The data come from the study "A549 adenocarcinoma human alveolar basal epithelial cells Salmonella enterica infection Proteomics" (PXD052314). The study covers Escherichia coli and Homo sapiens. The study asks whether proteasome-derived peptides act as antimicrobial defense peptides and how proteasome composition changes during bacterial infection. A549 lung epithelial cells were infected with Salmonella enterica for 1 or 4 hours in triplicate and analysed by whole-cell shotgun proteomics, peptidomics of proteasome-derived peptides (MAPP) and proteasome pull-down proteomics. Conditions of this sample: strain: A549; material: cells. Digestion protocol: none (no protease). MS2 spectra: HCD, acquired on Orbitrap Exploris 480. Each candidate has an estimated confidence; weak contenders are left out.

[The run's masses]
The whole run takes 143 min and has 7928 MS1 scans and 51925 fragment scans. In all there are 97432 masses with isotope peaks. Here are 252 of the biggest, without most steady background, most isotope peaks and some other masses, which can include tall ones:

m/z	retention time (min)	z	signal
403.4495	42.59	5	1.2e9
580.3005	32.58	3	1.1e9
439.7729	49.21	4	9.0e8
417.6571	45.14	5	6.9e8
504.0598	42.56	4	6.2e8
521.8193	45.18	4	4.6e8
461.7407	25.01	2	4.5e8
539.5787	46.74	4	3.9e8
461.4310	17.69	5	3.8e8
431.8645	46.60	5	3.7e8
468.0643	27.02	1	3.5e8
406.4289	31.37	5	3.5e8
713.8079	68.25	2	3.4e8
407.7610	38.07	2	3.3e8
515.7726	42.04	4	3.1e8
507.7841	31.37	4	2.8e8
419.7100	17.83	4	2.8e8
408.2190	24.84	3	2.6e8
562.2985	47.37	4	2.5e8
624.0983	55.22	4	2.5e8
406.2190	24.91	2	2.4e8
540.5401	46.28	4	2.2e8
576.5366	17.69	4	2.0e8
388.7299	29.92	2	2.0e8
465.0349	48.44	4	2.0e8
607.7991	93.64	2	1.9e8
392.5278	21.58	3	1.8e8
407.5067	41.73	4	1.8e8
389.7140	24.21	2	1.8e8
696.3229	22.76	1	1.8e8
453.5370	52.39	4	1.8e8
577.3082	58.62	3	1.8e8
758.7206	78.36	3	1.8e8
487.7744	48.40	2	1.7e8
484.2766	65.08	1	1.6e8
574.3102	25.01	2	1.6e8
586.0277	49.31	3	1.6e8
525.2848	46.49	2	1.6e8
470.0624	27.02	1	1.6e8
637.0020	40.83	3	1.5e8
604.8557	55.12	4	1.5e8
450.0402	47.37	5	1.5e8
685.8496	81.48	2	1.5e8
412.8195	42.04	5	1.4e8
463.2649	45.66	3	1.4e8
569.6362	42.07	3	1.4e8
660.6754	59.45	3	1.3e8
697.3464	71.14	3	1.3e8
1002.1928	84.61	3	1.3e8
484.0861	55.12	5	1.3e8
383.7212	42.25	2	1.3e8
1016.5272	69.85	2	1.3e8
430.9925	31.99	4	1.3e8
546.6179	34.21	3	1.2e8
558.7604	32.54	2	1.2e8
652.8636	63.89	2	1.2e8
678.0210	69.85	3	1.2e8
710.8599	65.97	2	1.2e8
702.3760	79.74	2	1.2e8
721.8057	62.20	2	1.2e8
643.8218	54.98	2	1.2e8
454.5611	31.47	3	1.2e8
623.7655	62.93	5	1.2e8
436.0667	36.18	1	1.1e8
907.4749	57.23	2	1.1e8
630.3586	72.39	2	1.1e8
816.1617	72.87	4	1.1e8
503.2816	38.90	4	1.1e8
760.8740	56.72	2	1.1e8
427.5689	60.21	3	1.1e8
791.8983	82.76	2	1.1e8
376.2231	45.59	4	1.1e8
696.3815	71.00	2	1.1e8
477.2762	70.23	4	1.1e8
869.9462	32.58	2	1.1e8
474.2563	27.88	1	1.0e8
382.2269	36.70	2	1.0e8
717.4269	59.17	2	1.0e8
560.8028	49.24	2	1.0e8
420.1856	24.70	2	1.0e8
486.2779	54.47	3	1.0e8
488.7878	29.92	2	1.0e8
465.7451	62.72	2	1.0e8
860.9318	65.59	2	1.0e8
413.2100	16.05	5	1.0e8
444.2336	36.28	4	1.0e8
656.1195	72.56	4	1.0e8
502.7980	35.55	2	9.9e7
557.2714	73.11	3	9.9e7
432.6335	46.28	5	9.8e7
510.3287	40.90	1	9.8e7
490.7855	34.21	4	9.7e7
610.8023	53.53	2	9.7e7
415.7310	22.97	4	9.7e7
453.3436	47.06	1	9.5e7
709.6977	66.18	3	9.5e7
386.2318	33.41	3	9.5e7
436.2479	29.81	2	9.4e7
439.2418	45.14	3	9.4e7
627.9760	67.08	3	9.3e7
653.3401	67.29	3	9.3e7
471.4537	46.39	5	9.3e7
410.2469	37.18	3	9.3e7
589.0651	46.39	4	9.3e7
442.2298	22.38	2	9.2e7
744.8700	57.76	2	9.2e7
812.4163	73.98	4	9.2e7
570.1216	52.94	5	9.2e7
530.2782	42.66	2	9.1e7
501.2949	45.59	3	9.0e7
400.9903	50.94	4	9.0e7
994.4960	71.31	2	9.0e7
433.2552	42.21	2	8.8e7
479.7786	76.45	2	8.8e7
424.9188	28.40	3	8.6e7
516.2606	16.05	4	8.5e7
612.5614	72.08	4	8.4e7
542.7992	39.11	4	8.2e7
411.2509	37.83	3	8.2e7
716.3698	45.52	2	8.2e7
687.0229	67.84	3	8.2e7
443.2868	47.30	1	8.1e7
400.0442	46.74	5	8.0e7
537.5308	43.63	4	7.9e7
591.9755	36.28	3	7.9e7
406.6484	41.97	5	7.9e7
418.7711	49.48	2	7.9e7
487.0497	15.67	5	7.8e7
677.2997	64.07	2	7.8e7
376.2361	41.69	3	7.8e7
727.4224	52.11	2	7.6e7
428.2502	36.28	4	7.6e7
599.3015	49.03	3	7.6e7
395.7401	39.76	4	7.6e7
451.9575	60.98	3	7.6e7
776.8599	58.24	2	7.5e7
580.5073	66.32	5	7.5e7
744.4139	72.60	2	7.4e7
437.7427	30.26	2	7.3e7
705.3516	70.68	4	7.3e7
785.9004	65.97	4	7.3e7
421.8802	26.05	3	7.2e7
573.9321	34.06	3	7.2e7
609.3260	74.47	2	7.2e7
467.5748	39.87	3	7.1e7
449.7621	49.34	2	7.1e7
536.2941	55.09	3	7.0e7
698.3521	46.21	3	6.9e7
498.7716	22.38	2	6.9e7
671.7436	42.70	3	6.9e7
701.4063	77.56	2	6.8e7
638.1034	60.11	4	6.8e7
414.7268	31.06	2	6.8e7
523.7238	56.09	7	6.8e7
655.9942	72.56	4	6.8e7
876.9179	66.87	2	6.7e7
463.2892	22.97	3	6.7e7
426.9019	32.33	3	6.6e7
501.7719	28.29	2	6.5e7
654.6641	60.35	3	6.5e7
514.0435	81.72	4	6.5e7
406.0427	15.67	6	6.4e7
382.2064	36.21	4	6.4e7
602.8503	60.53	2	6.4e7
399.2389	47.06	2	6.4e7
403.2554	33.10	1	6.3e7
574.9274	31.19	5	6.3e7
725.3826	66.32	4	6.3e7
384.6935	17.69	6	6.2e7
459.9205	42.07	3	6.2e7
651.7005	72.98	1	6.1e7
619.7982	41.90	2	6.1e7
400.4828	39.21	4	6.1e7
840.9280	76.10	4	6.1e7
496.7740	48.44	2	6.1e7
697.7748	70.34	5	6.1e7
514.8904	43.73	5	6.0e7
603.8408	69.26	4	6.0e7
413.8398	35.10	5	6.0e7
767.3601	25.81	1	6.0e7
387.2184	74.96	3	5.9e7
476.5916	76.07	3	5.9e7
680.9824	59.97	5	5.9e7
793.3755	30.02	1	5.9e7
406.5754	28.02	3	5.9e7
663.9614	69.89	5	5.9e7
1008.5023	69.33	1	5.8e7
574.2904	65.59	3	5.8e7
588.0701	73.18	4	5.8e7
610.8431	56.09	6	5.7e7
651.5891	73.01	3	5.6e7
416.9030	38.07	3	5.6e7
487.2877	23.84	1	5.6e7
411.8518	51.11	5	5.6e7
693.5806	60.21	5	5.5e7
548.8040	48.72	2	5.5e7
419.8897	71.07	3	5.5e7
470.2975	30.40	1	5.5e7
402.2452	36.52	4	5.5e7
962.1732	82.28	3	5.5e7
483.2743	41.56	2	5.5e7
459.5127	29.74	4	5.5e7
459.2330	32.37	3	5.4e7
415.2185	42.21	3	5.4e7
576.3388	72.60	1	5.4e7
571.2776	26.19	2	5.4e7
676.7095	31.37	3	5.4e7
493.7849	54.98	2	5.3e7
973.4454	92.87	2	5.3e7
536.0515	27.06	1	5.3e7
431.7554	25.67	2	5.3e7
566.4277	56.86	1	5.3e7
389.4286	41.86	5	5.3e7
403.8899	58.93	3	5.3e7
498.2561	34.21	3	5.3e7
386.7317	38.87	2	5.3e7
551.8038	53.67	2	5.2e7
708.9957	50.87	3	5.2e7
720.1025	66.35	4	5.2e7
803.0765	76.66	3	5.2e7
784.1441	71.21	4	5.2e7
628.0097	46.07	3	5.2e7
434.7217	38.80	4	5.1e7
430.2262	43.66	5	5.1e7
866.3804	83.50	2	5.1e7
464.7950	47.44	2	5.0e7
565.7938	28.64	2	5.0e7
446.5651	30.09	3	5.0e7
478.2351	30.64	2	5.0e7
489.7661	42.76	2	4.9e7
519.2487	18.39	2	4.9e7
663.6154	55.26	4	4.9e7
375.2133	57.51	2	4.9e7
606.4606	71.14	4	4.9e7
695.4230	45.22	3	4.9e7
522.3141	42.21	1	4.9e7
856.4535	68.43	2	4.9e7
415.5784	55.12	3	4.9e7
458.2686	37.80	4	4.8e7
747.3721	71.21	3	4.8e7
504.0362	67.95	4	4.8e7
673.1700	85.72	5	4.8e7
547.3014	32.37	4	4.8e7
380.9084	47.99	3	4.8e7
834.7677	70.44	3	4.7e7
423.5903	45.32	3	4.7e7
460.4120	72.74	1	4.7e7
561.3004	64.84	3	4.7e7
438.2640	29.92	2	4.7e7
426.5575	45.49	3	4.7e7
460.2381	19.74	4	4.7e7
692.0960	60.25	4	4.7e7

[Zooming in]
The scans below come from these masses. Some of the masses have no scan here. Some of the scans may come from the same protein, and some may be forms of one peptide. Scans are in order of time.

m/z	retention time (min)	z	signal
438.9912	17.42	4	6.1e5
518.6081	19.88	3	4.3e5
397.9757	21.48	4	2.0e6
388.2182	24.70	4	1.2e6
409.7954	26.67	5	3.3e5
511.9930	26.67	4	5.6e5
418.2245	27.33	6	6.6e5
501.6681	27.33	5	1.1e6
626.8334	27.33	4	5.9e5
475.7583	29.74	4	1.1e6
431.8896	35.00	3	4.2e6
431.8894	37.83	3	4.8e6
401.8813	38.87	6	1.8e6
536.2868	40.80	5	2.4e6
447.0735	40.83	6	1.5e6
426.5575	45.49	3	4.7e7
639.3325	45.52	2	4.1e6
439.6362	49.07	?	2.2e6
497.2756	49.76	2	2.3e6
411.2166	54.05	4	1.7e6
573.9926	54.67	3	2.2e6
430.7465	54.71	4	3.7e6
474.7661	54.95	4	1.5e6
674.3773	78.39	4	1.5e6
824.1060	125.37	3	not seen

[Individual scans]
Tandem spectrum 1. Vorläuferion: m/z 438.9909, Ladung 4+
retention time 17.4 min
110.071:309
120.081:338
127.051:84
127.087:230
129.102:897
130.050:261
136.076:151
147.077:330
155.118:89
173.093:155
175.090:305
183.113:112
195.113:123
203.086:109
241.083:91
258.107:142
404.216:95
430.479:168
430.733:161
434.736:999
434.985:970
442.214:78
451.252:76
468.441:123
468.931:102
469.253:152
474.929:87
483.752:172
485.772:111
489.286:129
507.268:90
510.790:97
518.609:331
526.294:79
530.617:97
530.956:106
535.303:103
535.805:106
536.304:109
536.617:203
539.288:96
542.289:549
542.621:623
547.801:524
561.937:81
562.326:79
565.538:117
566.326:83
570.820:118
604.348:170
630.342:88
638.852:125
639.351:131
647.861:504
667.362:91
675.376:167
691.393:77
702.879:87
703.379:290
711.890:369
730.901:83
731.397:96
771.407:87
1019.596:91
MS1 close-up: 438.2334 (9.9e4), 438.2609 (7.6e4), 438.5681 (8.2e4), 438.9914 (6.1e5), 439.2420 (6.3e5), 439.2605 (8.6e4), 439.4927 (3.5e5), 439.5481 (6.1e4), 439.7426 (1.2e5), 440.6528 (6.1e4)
Fragment matches:
m/z 147.077: y1 +Q
m/z 404.216: y3 +KE
m/z 483.752: y8++
m/z 547.801: y9++ +K
m/z 604.348: y10++ +L
m/z 647.861: y11++ +S
m/z 711.890: y12++ +Q
m/z 474.929: y12+++
m/z 518.609: y13+++ +M
m/z 542.289: y14+++ +A
m/z 675.376: b12++
m/z 536.304: b14+++ +KE
m/z 130.050: y1-NH3
m/z 258.107: y2-H2O
m/z 539.288: y9-NH3++
m/z 638.852: y11-H2O++
m/z 639.351: y11-NH3++
m/z 702.879: y12-H2O++
m/z 703.379: y12-NH3++
m/z 183.113: b2-NH3
m/z 442.214: b4-NH3
m/z 535.303: b10-H2O++
m/z 730.901: b13-NH3++
m/z 434.736: precursor-NH3++++
m/z 175.090: int(AM-CO)
m/z 203.086: int(AM)
m/z 136.076: imm. Y
m/z 434.985: precursor-NH3++++ isotope
m/z 535.805: b10-H2O++ isotope
m/z 542.621: y14+++ isotope
m/z 731.397: b13-NH3++ isotope
Candidates:
1. KAMQSLKSRGYVKEQ | 0.99
Source protein: Small ribosomal subunit protein eS10 (RPS10, P46783)

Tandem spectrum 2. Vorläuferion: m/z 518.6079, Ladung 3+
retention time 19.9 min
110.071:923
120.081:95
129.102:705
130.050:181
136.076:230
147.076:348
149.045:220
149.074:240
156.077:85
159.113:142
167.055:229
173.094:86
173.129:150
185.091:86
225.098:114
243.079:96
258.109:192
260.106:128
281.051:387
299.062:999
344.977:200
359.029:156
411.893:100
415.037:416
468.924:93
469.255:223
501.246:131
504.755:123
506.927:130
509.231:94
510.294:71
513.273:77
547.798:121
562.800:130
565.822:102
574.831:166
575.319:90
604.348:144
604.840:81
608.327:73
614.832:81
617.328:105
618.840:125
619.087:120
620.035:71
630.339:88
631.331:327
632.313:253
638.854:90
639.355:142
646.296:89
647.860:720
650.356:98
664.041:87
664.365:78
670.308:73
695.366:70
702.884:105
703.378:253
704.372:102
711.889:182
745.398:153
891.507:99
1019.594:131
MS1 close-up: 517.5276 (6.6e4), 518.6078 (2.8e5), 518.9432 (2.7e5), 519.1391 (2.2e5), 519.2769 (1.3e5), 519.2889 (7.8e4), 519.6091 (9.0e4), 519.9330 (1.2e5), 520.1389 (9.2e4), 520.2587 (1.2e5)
Relative to scan 1, the neutral mass is about 199.13 Da lighter. The peaks in common include scan 1's y1, y9++, y10++, y11++ and y12++.
Fragment matches:
m/z 147.076: y1 +Q
m/z 547.798: y9++
m/z 604.348: y10++ +L
m/z 647.860: y11++ +S
m/z 711.889: y12++ +Q
m/z 260.106: b2 +MQ
m/z 704.372: b12++
m/z 130.050: y1-NH3
m/z 258.109: y2-H2O
m/z 638.854: y11-H2O++
m/z 702.884: y12-H2O++
m/z 703.378: y12-NH3++
m/z 243.079: b2-NH3
m/z 695.366: b12-H2O++
m/z 136.076: imm. Y
Candidates:
1. MQSLKSRGYVKEQ | 0.90
Source protein: Small ribosomal subunit protein eS10 (RPS10, P46783)

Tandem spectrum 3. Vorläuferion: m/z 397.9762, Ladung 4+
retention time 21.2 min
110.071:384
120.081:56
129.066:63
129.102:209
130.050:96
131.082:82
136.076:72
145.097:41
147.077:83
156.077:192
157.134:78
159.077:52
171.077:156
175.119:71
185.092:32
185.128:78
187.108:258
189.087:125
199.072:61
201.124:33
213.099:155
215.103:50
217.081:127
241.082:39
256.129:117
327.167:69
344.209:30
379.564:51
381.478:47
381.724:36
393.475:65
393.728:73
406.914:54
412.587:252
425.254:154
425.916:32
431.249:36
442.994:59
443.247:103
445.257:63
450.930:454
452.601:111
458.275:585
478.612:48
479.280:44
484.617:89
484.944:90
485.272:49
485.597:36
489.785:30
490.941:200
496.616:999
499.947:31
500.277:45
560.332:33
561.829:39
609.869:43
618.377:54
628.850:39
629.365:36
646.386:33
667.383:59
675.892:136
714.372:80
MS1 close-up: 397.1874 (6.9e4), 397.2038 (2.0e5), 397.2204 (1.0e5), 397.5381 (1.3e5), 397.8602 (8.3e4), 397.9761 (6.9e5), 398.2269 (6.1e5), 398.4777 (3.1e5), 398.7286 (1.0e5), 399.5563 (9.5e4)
Fragment matches: none
Candidates: no peptide assigned

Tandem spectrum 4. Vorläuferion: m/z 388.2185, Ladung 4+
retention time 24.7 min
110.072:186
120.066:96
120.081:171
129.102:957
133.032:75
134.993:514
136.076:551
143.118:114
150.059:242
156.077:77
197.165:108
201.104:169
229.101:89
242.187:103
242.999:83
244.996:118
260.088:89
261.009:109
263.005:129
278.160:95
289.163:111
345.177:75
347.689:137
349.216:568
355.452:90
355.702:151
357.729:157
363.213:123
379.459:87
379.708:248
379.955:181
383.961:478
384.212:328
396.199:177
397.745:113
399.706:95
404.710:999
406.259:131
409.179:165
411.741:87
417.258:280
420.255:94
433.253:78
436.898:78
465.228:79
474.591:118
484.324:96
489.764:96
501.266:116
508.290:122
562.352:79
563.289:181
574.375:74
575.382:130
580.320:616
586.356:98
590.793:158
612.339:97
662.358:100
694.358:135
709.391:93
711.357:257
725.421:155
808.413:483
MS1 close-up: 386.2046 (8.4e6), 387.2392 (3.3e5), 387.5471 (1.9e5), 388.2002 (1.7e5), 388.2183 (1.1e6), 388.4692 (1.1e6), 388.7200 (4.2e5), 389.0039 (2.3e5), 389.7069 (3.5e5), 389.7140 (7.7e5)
Fragment matches:
m/z 289.163: y2 +RN
m/z 417.258: y3 +K
m/z 580.320: y4 +Y
m/z 711.357: y5 +M
m/z 808.413: y6 +P
m/z 404.710: y6++
m/z 489.764: y8++ +GI
m/z 590.793: y10++ +SD
m/z 436.898: y11+++ +K
m/z 474.591: y12+++ +L
m/z 242.187: b2 +KL
m/z 420.255: b8++
m/z 563.289: y4-NH3
m/z 396.199: y6-NH3++
m/z 278.160: b5-NH3++
m/z 612.339: b6-NH3
m/z 725.421: b7-NH3
m/z 363.213: b7-NH3++
m/z 411.741: b8-NH3++
m/z 383.961: precursor-NH3++++
m/z 201.104: int(PM-CO)
m/z 229.101: int(PM)
m/z 260.088: int(SDG)
m/z 136.076: imm. Y
m/z 384.212: precursor-NH3++++ isotope
Candidates:
1. KLKSDGIPMYKRN | 0.99
Source protein: Testin (TES, Q9UGI8)

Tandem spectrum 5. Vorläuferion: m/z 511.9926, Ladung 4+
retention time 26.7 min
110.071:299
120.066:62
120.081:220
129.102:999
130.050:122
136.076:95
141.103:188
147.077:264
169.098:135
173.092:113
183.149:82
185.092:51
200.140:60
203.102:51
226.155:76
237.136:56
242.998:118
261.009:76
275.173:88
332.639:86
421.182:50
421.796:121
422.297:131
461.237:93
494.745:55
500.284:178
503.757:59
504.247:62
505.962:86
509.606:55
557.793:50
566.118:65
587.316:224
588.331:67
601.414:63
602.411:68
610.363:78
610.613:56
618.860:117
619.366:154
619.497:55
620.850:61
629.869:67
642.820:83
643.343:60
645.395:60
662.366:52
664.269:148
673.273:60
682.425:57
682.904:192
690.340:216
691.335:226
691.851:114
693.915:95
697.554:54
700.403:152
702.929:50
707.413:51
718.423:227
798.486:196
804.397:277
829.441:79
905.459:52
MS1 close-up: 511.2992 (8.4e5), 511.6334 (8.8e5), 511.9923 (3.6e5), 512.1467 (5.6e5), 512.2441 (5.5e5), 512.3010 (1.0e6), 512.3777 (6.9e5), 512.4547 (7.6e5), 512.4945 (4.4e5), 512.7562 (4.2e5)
Fragment matches:
m/z 500.284: y4
m/z 587.316: y5 +S
m/z 700.403: y6 +L
m/z 829.441: y7 +E
m/z 642.820: y11++
m/z 461.237: y12+++ +P
m/z 169.098: b2 +PA
m/z 421.182: b4 +HD
m/z 664.269: b6 +QD
m/z 332.639: b6++
m/z 141.103: a2
m/z 110.071: imm. H
Candidates:
1. PAHDQDPSKCHELSPREV | 0.90
Source protein: Testin (TES, Q9UGI8)

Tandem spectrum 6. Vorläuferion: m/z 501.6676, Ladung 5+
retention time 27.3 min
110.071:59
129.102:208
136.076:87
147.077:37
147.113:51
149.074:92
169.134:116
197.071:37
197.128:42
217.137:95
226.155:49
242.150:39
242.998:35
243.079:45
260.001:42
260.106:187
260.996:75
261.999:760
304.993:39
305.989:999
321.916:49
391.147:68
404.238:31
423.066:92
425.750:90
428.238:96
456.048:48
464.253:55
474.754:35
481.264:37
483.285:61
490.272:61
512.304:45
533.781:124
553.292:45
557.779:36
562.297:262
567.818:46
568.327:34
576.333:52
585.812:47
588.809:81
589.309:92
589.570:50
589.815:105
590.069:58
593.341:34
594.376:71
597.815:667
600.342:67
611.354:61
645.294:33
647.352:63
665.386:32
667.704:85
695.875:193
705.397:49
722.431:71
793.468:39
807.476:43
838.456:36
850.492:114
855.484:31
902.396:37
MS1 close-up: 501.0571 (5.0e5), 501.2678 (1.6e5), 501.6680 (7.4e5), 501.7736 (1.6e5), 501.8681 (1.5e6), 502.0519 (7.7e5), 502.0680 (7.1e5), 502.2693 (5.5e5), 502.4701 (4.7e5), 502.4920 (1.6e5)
Fragment matches:
m/z 147.113: y1 +K
m/z 594.376: y4 +YRK
m/z 722.431: y5 +Q
m/z 793.468: y6 +A
m/z 850.492: y7 +G
m/z 425.750: y7++
m/z 490.272: y8++ +E
m/z 533.781: y9++ +S
m/z 562.297: y10++ +G
m/z 597.815: y11++ +A
m/z 647.352: y12++ +V
m/z 695.875: y13++ +P
m/z 464.253: y13+++
m/z 667.704: y18+++
m/z 705.397: y19+++ +L
m/z 260.106: b2 +MQ
m/z 391.147: b3 +M
m/z 129.102: y1-H2O
m/z 481.264: y8-H2O++
m/z 553.292: y10-H2O++
m/z 588.809: y11-H2O++
m/z 589.309: y11-NH3++
m/z 243.079: b2-NH3
m/z 611.354: int(PKEKQ)
m/z 136.076: imm. Y
m/z 589.815: y11-NH3++ isotope
Candidates:
1. MQMLPKEKQPVAGSEGAQYRKK | 0.99
Source protein: Testin (TES, Q9UGI8)

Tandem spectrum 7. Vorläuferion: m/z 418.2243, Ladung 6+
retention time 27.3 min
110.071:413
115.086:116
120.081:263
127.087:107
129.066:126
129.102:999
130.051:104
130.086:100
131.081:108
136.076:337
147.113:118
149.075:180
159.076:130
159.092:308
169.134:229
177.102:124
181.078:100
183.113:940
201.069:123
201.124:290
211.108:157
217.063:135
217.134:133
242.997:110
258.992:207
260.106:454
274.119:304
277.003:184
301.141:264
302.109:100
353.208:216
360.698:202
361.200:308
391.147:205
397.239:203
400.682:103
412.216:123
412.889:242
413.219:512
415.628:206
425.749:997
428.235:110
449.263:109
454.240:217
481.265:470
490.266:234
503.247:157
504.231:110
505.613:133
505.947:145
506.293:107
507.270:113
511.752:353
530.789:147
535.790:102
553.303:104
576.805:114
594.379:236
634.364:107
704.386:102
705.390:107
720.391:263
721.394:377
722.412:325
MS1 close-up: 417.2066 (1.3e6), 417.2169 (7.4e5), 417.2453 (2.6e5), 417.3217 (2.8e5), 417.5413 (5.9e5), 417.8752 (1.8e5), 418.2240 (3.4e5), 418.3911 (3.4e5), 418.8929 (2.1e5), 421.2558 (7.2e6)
Same neutral mass as scan 6, in a different charge state and at about the same time. Shared peaks include that scan's b2, b3, y1, y4, y7++, y8++ and y19+++.
Fragment matches:
m/z 147.113: y1 +K
m/z 594.379: y4 +YRK
m/z 397.239: y6++ +AQ
m/z 425.749: y7++ +G
m/z 490.266: y8++ +E
m/z 705.390: y19+++
m/z 260.106: b2 +MQ
m/z 391.147: b3 +M
m/z 504.231: b4 +L
m/z 129.102: y1-H2O
m/z 130.086: y1-NH3
m/z 353.208: y5-NH3++
m/z 481.265: y8-H2O++
m/z 136.076: imm. Y
Candidates:
1. MQMLPKEKQPVAGSEGAQYRKK | 0.90
Source protein: Testin (TES, Q9UGI8)

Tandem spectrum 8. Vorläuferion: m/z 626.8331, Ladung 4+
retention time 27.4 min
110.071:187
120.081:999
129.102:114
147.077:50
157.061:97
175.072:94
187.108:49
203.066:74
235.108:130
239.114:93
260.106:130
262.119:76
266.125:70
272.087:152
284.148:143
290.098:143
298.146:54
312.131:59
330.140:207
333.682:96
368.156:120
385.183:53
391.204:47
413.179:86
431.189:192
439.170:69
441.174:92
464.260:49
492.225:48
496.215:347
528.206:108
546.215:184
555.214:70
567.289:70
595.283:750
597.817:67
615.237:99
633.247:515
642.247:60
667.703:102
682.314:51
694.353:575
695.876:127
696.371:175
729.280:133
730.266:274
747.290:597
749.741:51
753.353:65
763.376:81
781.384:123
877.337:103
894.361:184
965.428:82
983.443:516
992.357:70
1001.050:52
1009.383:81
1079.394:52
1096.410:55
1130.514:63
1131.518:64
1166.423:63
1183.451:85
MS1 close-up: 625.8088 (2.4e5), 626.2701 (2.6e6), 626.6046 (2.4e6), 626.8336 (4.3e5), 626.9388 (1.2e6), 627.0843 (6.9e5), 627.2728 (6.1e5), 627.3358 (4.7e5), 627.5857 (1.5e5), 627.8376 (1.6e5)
The same neutral mass as scan 6, in a different charge state and at about the same time. Shared peaks include that scan's b2, y11++, y13++, y13+++ and y18+++.
Fragment matches:
m/z 597.817: y11++
m/z 695.876: y13++ +PV
m/z 464.260: y13+++
m/z 1001.050: y18++
m/z 667.703: y18+++
m/z 260.106: b2 +MQ
m/z 129.102: y1-H2O
Candidates:
1. MQMLPKEKQPVAGSEGAQYRKK | 0.60
Source protein: Testin (TES, Q9UGI8), if the peptide is right
Another precursor seems to contribute: TEHQVVSSDFNSDTHSS (3+), giving y3 330.140, b3 368.156, y4 431.189, b4 496.215, y5 546.215, b5 595.283, y6 633.247, b6 694.353, y7 747.290, b7 781.384, y8 894.361, b9 983.443, y9 1009.383, b10 1130.514, y11 1183.451

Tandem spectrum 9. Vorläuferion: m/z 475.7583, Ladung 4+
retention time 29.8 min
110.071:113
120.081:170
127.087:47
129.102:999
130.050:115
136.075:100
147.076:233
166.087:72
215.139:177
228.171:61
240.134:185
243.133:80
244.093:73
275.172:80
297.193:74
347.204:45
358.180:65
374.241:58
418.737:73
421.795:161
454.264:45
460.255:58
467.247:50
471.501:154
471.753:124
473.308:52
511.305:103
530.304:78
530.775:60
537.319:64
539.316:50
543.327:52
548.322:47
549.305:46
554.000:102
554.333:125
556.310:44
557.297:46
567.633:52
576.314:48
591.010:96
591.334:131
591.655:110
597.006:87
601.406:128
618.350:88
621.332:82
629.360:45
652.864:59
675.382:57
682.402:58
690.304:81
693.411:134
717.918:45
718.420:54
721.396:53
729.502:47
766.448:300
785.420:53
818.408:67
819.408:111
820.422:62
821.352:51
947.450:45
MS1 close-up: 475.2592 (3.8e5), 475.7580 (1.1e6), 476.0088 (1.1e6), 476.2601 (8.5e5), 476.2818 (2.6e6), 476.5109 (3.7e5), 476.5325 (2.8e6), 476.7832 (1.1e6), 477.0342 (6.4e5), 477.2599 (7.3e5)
Against scan 1, this peptide measures about 147.07 Da heavier. Recurring here: scan 1's b12++. Moved by the same mass, divided by the ion's charge: scan 1's y8++ to 557.297 (y9++ here), y9++ to 621.332 (y10++ here), y11++ to 721.396 (y12++ here), y12++ to 785.420 (y13++ here), y13+++ to 567.633 (y14+++ here).
Fragment matches:
m/z 166.087: y1 +F
m/z 557.297: y9++
m/z 621.332: y10++ +K
m/z 721.396: y12++ +SL
m/z 785.420: y13++ +Q
m/z 567.633: y14+++ +M
m/z 675.382: b12++
m/z 471.501: precursor-NH3++++
m/z 120.081: imm. F
m/z 136.075: imm. Y
m/z 471.753: precursor-NH3++++ isotope
Candidates:
1. KAMQSLKSRGYVKEQF | 0.90
Source protein: Small ribosomal subunit protein eS10 (RPS10, P46783)

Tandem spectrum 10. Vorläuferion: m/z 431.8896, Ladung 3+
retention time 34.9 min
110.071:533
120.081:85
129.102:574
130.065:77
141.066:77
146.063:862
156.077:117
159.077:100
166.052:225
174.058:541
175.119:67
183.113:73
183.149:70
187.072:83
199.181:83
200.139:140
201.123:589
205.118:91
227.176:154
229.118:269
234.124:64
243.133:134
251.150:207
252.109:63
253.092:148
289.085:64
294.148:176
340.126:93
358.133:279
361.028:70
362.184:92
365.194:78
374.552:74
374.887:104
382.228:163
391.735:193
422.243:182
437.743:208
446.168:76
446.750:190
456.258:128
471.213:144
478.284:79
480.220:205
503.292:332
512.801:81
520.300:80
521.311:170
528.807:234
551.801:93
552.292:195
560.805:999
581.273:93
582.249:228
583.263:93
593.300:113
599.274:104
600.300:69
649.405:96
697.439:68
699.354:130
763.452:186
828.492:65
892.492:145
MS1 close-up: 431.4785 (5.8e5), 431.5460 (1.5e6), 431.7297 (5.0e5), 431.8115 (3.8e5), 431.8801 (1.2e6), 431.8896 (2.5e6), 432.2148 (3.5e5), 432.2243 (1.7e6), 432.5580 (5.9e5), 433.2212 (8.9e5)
Fragment matches:
m/z 166.052: y1 +M[+15.9949]
m/z 294.148: y2 +K
m/z 422.243: y3 +K
m/z 521.311: y4 +V
m/z 649.405: y5 +K
m/z 763.452: y6 +N
m/z 382.228: y6++
m/z 892.492: y7 +E
m/z 446.750: y7++
m/z 503.292: y8++ +L
m/z 560.805: y9++ +D
m/z 174.058: b1 +[+42.0106]-M
m/z 289.085: b2 +D
m/z 828.492: y7-CH4SO
m/z 437.743: y7-H2O++
m/z 528.807: y9-CH4SO++
m/z 551.801: y9-H2O++
m/z 552.292: y9-NH3++
m/z 146.063: a1
m/z 201.123: int(DL-CO)
m/z 229.118: int(DL)
m/z 243.133: int(LE)
Candidates:
1. [+42.0106]-MDLENKVKKM[+15.9949] | 0.99
Source protein: Testin (TES, Q9UGI8)
Another precursor seems to contribute: NIHDLTQIHSD (3+), giving y3 358.133, b3 365.194, b4 480.220, b5 593.300

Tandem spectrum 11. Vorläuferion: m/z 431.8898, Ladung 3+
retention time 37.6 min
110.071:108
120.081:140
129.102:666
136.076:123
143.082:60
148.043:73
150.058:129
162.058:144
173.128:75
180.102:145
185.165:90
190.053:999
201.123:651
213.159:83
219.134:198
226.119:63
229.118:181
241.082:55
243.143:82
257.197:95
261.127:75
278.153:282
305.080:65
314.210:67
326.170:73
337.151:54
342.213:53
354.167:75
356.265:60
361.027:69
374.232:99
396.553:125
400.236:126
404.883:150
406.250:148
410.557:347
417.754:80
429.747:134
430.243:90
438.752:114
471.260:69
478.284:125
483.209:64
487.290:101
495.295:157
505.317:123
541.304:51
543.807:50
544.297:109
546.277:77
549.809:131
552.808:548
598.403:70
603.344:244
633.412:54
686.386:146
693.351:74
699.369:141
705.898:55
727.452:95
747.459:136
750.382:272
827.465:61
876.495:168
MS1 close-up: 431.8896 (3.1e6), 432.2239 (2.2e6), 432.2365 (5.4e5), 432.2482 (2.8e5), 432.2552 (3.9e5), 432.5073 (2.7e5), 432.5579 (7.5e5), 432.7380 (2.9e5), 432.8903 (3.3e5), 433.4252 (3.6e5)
Fragment matches:
m/z 150.058: y1 +M
m/z 278.153: y2 +K
m/z 406.250: y3 +K
m/z 505.317: y4 +V
m/z 633.412: y5 +K
m/z 747.459: y6 +N
m/z 374.232: y6++
m/z 876.495: y7 +E
m/z 438.752: y7++
m/z 495.295: y8++ +L
m/z 552.808: y9++ +D
m/z 190.053: b1 +[+42.0106]-M[+15.9949]
m/z 305.080: b2 +D
m/z 261.127: y2-NH3
m/z 429.747: y7-H2O++
m/z 430.243: y7-NH3++
m/z 543.807: y9-H2O++
m/z 544.297: y9-NH3++
m/z 241.082: b2-CH4SO
m/z 354.167: b3-CH4SO
m/z 483.209: b4-CH4SO
m/z 162.058: a1
m/z 410.557: precursor-CH4SO+++
m/z 342.213: int(NKV)
m/z 356.265: int(KVK)
Candidates:
1. [+42.0106]-M[+15.9949]DLENKVKKM | 0.99
Source protein: Testin (TES, Q9UGI8)

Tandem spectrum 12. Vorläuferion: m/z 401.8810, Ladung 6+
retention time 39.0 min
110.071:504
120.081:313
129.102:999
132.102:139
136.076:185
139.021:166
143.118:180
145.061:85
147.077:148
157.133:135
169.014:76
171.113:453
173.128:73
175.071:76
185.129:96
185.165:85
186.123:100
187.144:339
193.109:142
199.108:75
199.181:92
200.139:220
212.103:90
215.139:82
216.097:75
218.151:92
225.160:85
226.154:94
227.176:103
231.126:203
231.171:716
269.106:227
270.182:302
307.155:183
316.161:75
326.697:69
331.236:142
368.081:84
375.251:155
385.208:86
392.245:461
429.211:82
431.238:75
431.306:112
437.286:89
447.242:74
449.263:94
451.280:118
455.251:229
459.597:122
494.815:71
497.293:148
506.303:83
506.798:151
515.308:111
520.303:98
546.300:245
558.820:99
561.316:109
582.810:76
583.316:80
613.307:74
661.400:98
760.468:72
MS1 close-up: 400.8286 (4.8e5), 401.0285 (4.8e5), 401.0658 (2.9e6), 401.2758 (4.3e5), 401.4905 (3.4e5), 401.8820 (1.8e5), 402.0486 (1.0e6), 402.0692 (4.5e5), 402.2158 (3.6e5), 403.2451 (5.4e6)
Fragment matches:
m/z 218.151: y2 +KA
m/z 455.251: y8++
m/z 269.106: b2 +HM
m/z 316.161: b5++ +PKH
m/z 429.211: b7++ +PE
m/z 200.139: y2-H2O
m/z 431.238: y4-NH3
m/z 613.307: b5-H2O
m/z 307.155: b5-H2O++
m/z 110.071: imm. H
Candidates:
1. HMPKHPELADKNVPNLHVMKA | 0.90
Source protein: Small ribosomal subunit protein eS10 (RPS10, P46783) (or a close relative)

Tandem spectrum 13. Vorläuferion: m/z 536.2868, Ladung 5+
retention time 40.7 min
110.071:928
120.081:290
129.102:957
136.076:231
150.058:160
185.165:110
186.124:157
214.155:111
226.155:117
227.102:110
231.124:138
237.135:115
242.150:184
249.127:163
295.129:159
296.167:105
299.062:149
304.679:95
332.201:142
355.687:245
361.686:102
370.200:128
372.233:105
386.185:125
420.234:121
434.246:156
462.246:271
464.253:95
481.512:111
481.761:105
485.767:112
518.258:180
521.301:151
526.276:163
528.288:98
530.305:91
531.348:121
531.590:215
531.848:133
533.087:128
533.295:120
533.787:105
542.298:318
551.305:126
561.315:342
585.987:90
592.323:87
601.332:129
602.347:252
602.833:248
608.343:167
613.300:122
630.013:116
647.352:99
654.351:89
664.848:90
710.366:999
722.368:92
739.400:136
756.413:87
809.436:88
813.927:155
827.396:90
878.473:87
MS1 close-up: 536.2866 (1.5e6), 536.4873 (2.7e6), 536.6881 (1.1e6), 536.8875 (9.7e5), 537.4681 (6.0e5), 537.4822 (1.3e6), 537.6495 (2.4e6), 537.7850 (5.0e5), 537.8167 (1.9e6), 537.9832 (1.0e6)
Fragment matches:
m/z 150.058: y1 +M
m/z 249.127: y2 +V
m/z 386.185: y3 +H
m/z 710.366: y6 +PNL
m/z 355.687: y6++
m/z 809.436: y7 +V
m/z 462.246: y8++ +N
m/z 526.276: y14+++
m/z 129.102: b2++ +KK
m/z 304.679: b5++ +DVH
m/z 739.400: b6 +M
m/z 370.200: b6++
m/z 551.305: b9++ +PKH
m/z 756.413: b13++
m/z 813.927: b14++ +D
m/z 296.167: b5-NH3++
m/z 722.368: b6-NH3
m/z 361.686: b6-NH3++
m/z 542.298: b9-H2O++
m/z 226.155: int(PK)
m/z 227.102: int(PE)
m/z 237.135: int(VH)
m/z 561.315: int(PNLHV)
m/z 110.071: imm. H
Candidates:
1. KKDVHMPKHPELADKNVPNLHVM | 0.99
Source protein: Small ribosomal subunit protein eS10 (RPS10, P46783) (or a close relative)

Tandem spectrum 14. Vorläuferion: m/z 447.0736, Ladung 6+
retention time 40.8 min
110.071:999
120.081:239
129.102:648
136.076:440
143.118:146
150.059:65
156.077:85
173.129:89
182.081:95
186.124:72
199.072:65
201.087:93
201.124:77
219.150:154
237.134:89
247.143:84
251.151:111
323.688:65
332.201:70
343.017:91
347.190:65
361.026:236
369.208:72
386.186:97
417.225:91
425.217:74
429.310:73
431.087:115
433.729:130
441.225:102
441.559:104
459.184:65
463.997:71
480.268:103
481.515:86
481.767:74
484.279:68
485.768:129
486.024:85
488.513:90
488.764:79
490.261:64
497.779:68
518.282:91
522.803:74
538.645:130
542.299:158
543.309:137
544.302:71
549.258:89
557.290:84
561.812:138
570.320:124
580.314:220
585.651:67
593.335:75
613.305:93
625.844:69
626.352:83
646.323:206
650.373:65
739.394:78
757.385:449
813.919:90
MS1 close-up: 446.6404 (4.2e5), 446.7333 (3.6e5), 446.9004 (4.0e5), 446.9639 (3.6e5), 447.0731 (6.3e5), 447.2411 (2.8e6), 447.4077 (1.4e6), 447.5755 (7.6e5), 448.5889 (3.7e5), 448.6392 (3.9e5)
The same neutral mass as scan 13, at another charge and at about the same time. The peaks in common include scan 13's b2++, b6, b14++, y1 and y3.
Fragment matches:
m/z 150.059: y1 +M
m/z 386.186: y3 +HV
m/z 129.102: b2++ +KK
m/z 739.394: b6
m/z 813.919: b14++
m/z 585.651: b15+++ +K
m/z 542.299: b9-H2O++
m/z 425.217: int(NVPN)
m/z 110.071: imm. H
Candidates:
1. KKDVHMPKHPELADKNVPNLHVM | 0.90
Source protein: Small ribosomal subunit protein eS10 (RPS10, P46783) (or a close relative)

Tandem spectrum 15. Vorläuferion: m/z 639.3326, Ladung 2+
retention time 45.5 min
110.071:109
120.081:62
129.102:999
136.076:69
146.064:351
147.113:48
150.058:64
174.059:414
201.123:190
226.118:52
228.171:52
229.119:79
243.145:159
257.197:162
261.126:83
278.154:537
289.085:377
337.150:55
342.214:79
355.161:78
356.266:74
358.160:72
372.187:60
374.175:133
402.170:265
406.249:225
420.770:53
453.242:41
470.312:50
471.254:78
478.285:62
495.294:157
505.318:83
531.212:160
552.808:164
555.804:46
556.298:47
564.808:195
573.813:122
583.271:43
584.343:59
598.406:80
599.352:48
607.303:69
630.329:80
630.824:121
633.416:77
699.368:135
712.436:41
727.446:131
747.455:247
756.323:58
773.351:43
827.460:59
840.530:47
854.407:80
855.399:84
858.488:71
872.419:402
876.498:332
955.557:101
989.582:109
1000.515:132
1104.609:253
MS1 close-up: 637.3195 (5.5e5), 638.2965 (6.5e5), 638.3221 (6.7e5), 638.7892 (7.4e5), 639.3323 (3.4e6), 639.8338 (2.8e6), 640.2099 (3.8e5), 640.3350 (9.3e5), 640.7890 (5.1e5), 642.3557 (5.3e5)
Against scan 10, the neutral mass is about 16.00 Da lighter. Recurring here: scan 10's b1 and b2. Moved by the same mass: that scan's y1 to 150.058, y2 to 278.154, y3 to 406.249, y4 to 505.318, y5 to 633.416.
Fragment matches:
m/z 150.058: y1 +M
m/z 278.154: y2 +K
m/z 406.249: y3 +K
m/z 505.318: y4 +V
m/z 633.416: y5 +K
m/z 747.455: y6 +N
m/z 876.498: y7 +E
m/z 989.582: y8 +L
m/z 495.294: y8++
m/z 1104.609: y9 +D
m/z 552.808: y9++
m/z 174.059: b1 +[+42.0106]-M
m/z 289.085: b2 +D
m/z 402.170: b3 +L
m/z 531.212: b4 +E
m/z 773.351: b6 +NK
m/z 872.419: b7 +V
m/z 1000.515: b8 +K
m/z 564.808: b9++ +K
m/z 261.126: y2-NH3
m/z 858.488: y7-H2O
m/z 756.323: b6-NH3
m/z 854.407: b7-H2O
m/z 855.399: b7-NH3
m/z 555.804: b9-H2O++
m/z 556.298: b9-NH3++
m/z 146.064: a1
m/z 374.175: a3
m/z 630.329: precursor-H2O++
m/z 630.824: precursor-NH3++
m/z 201.123: int(DL-CO)
m/z 228.171: int(KV)
m/z 229.119: int(DL)
m/z 243.145: int(NK)
m/z 257.197: int(KK)
m/z 342.214: int(NKV)
m/z 356.266: int(KVK)
m/z 358.160: int(DLE)
m/z 372.187: int(ENK)
m/z 470.312: int(NKVK)
m/z 471.254: int(ENKV)
Candidates:
1. [+42.0106]-MDLENKVKKM | 0.99
Source protein: Testin (TES, Q9UGI8)

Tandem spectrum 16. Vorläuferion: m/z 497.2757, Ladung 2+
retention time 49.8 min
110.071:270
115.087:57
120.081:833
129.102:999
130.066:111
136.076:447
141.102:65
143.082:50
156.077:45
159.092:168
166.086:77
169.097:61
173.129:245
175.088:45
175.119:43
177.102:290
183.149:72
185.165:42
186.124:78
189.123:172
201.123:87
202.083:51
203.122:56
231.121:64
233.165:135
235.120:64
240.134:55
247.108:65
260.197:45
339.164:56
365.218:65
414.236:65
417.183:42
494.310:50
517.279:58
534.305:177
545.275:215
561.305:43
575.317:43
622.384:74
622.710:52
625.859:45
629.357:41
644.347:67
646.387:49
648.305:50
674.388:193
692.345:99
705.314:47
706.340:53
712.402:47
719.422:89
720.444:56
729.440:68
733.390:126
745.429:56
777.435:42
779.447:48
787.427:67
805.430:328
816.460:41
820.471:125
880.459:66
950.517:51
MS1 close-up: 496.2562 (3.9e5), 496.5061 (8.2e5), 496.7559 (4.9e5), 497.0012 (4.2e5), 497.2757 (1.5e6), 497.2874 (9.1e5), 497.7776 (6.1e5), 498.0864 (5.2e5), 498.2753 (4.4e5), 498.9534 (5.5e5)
Fragment matches:
m/z 189.123: y2 +VA
m/z 733.390: y7
m/z 880.459: y8 +F
m/z 575.317: b5
m/z 674.388: b6 +V
m/z 805.430: b7 +M
m/z 787.427: b7-H2O
m/z 233.165: a2
m/z 777.435: a7
m/z 414.236: int(KEGV)
m/z 417.183: int(EGVM)
m/z 120.081: imm. F
Candidates:
1. LFKEGVMVA | 0.99
Source protein: Small ribosomal subunit protein eS10 (RPS10, P46783) (or a close relative)

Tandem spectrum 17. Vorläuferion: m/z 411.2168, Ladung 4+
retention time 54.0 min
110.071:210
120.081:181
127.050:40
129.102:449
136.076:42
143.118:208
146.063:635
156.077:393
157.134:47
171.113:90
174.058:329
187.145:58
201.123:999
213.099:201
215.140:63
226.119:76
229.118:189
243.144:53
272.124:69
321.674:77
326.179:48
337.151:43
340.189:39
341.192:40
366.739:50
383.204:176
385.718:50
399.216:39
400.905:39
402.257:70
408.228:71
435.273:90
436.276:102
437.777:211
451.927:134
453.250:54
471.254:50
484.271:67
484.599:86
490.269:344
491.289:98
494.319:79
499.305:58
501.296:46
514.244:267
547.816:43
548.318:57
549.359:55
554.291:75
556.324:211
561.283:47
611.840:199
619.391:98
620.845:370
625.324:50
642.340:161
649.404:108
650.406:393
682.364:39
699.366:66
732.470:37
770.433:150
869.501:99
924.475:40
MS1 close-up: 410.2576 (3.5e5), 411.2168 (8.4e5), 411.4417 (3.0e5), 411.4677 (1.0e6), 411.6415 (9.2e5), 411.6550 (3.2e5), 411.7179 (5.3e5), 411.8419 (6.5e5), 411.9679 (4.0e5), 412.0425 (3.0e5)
Against scan 15, this peptide measures about 364.19 Da heavier. The peaks in common include scan 15's b1. Moved by the same mass: scan 15's y1 to 514.244 (y5 here), y2 to 642.340 (y6 here), y3 to 770.433 (y7 here), y4 to 869.501 (y8 here).
Fragment matches:
m/z 156.077: y1 +H
m/z 213.099: y2 +G
m/z 326.179: y3 +L
m/z 383.204: y4 +G
m/z 514.244: y5 +M
m/z 642.340: y6 +K
m/z 321.674: y6++
m/z 770.433: y7 +K
m/z 385.718: y7++
m/z 869.501: y8 +V
m/z 499.305: y9++ +K
m/z 556.324: y10++ +N
m/z 620.845: y11++ +E
m/z 451.927: y12+++ +L
m/z 490.269: y13+++ +D
m/z 174.058: b1 +[+42.0106]-M
m/z 547.816: y10-NH3++
m/z 611.840: y11-H2O++
m/z 146.063: a1
m/z 143.118: int(GL-CO)
m/z 171.113: int(GL)
m/z 201.123: int(DL-CO)
m/z 229.118: int(DL)
m/z 243.144: int(NK)
m/z 471.254: int(ENKV)
m/z 110.071: imm. H
m/z 548.318: y10-NH3++ isotope
Candidates:
1. [+42.0106]-MDLENKVKKMGLGH | 0.99
Source protein: Testin (TES, Q9UGI8)

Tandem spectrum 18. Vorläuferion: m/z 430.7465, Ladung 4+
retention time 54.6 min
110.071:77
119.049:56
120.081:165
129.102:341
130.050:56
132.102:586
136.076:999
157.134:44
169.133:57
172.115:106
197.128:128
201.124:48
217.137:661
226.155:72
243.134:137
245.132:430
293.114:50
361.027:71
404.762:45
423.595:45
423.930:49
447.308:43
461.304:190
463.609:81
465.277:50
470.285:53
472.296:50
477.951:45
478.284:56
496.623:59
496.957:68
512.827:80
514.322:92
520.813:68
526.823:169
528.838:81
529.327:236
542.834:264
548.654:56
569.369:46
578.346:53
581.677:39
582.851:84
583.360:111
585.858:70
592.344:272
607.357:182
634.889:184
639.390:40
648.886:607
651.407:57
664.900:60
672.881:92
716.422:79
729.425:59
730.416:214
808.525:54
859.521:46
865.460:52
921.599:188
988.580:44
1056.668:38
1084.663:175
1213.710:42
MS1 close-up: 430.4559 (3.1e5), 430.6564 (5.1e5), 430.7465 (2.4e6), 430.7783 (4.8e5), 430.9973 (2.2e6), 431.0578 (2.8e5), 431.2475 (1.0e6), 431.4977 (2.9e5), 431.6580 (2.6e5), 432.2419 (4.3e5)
Fragment matches:
m/z 132.102: y1 +L
m/z 245.132: b2 +ML
m/z 592.344: b10++
m/z 648.886: b11++ +I
m/z 730.416: b12++ +Y
m/z 243.134: y2-H2O
m/z 217.137: a2
m/z 226.155: int(PK)
m/z 293.114: int(YE)
m/z 136.076: imm. Y
Candidates:
1. MLMPKKNRIAIYEL | 0.90
Source protein: Small ribosomal subunit protein eS10 (RPS10, P46783)

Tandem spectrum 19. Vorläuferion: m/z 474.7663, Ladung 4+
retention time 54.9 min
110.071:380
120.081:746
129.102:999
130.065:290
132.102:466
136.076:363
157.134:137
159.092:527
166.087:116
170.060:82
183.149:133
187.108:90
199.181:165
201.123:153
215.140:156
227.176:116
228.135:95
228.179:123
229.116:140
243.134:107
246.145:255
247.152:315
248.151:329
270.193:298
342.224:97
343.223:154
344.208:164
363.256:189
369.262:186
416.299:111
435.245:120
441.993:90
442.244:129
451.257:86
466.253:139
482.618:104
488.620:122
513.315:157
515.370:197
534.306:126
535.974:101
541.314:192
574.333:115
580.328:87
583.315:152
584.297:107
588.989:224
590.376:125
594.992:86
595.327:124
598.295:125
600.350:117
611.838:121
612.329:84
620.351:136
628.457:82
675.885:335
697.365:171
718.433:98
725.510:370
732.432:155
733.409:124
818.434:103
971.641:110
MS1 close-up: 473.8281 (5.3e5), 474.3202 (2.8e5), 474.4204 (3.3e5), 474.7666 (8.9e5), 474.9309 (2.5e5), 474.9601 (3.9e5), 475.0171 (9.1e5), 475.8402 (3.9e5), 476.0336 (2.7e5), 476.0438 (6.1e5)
Fragment matches:
m/z 132.102: y1 +L
m/z 580.328: y9++
m/z 270.193: b2 +RI
m/z 369.262: b3 +V
m/z 513.315: b5 +SG
m/z 600.350: b6 +S
m/z 611.838: b11++
m/z 675.885: b12++ +K
m/z 732.432: b13++ +L
m/z 488.620: b13+++
m/z 588.989: b15+++ +WD
m/z 229.116: y2-H2O
m/z 583.315: b6-NH3
m/z 110.071: imm. H
m/z 159.092: imm. W
Candidates:
1. RIVSGSHDRTLKLWDL | 0.99
Source protein: Autophagy-related protein 16-1 (ATG16L1, Q676U5)
Another precursor seems to contribute: LEAHFVPLVKRL (3+), giving b2 243.134, y3 416.299, y4 515.370, b5 598.295, b6 697.365, y8 971.641

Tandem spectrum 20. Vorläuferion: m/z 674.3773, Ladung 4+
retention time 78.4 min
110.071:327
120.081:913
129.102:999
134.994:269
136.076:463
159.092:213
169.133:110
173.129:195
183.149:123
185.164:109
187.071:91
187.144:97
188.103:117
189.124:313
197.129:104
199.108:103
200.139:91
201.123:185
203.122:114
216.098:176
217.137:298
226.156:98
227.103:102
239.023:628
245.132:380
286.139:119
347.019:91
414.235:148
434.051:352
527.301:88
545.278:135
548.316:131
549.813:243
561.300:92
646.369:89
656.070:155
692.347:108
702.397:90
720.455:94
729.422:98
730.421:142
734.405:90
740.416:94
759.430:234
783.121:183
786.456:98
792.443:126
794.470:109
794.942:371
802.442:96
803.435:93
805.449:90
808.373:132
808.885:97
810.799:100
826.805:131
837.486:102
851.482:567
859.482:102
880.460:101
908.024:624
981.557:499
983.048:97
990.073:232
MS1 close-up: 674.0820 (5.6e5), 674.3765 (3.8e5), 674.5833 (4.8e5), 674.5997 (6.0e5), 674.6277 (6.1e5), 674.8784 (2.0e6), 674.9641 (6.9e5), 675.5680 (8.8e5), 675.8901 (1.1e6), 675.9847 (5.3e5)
Fragment matches:
m/z 189.124: y2 +VA
m/z 880.460: y8
m/z 245.132: b2 +ML
m/z 729.422: b6
m/z 730.421: b12++
m/z 794.942: b13++ +E
m/z 851.482: b14++ +L
m/z 908.024: b15++ +L
m/z 981.557: b16++ +F
m/z 740.416: b18+++ +KE
m/z 759.430: b19+++ +G
m/z 792.443: b20+++ +V
m/z 548.316: b9-NH3++
m/z 217.137: a2
m/z 187.071: int(EG)
m/z 226.156: int(PK)
m/z 286.139: int(EGV)
m/z 414.235: int(KEGV)
m/z 120.081: imm. F
m/z 136.076: imm. Y
Candidates:
1. MLMPKKNRIAIYELLFKEGVMVA | 0.99
Source protein: Small ribosomal subunit protein eS10 (RPS10, P46783)

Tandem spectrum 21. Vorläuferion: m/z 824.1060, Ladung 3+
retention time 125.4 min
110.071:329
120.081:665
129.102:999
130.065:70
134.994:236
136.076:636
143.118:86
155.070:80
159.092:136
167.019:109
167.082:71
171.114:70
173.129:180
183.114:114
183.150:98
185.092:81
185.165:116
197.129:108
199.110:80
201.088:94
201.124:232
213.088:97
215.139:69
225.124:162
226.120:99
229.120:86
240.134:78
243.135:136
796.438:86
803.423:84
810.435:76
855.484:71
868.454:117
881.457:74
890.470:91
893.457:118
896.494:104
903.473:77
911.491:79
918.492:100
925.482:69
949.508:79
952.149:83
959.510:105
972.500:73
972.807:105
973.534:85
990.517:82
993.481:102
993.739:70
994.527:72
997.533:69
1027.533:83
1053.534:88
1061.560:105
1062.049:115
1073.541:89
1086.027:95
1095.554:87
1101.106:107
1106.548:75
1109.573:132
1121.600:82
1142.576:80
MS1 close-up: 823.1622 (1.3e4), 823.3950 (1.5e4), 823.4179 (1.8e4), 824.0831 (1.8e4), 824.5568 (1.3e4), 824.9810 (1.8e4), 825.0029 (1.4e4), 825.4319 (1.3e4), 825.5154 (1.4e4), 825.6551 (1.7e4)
Fragment matches: none
Candidates: unidentified

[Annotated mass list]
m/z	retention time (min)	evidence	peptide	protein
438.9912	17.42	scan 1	KAMQSLKSRGYVKEQ	RPS10
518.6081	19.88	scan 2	MQSLKSRGYVKEQ	RPS10
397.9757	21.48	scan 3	not assigned	-
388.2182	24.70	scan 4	KLKSDGIPMYKRN	TES
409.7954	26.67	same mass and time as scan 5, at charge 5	PAHDQDPSKCHELSPREV	TES
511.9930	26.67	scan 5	PAHDQDPSKCHELSPREV	TES
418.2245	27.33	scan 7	MQMLPKEKQPVAGSEGAQYRKK	TES
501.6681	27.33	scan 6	MQMLPKEKQPVAGSEGAQYRKK	TES
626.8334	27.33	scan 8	MQMLPKEKQPVAGSEGAQYRKK (uncertain)	TES, if the peptide is right
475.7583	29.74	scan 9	KAMQSLKSRGYVKEQF	RPS10
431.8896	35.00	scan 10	[+42.0106]-MDLENKVKKM[+15.9949]	TES
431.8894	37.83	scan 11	[+42.0106]-M[+15.9949]DLENKVKKM	TES
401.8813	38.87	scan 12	HMPKHPELADKNVPNLHVMKA	RPS10 (or a close relative)
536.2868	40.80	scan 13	KKDVHMPKHPELADKNVPNLHVM	RPS10 (or a close relative)
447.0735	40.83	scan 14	KKDVHMPKHPELADKNVPNLHVM	RPS10 (or a close relative)
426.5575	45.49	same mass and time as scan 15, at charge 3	[+42.0106]-MDLENKVKKM	TES
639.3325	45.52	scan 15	[+42.0106]-MDLENKVKKM	TES
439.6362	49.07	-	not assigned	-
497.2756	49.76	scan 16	LFKEGVMVA	RPS10 (or a close relative)
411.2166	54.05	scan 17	[+42.0106]-MDLENKVKKMGLGH	TES
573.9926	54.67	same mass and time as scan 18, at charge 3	MLMPKKNRIAIYEL	RPS10
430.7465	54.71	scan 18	MLMPKKNRIAIYEL	RPS10
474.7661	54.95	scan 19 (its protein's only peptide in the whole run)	RIVSGSHDRTLKLWDL	ATG16L1 (rests on one peptide)
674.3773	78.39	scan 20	MLMPKKNRIAIYELLFKEGVMVA	RPS10
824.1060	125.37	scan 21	not assigned	-

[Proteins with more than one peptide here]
- Scans 1, 2, 9, 12, 13, 14, 16, 18 and 20: 8 peptides of Small ribosomal subunit protein eS10 (RPS10, P46783). These scans cover residues 1-62 of its 165 residues. 3 of the peptides could also come from a close relative.
- Scans 4, 5, 6, 7, 10, 11, 15 and 17: 5 peptides of Testin (TES, Q9UGI8). These scans cover residues 1-14, 78-90, 127-148 and 155-172 of its 421 residues. Scan 8 may belong here too.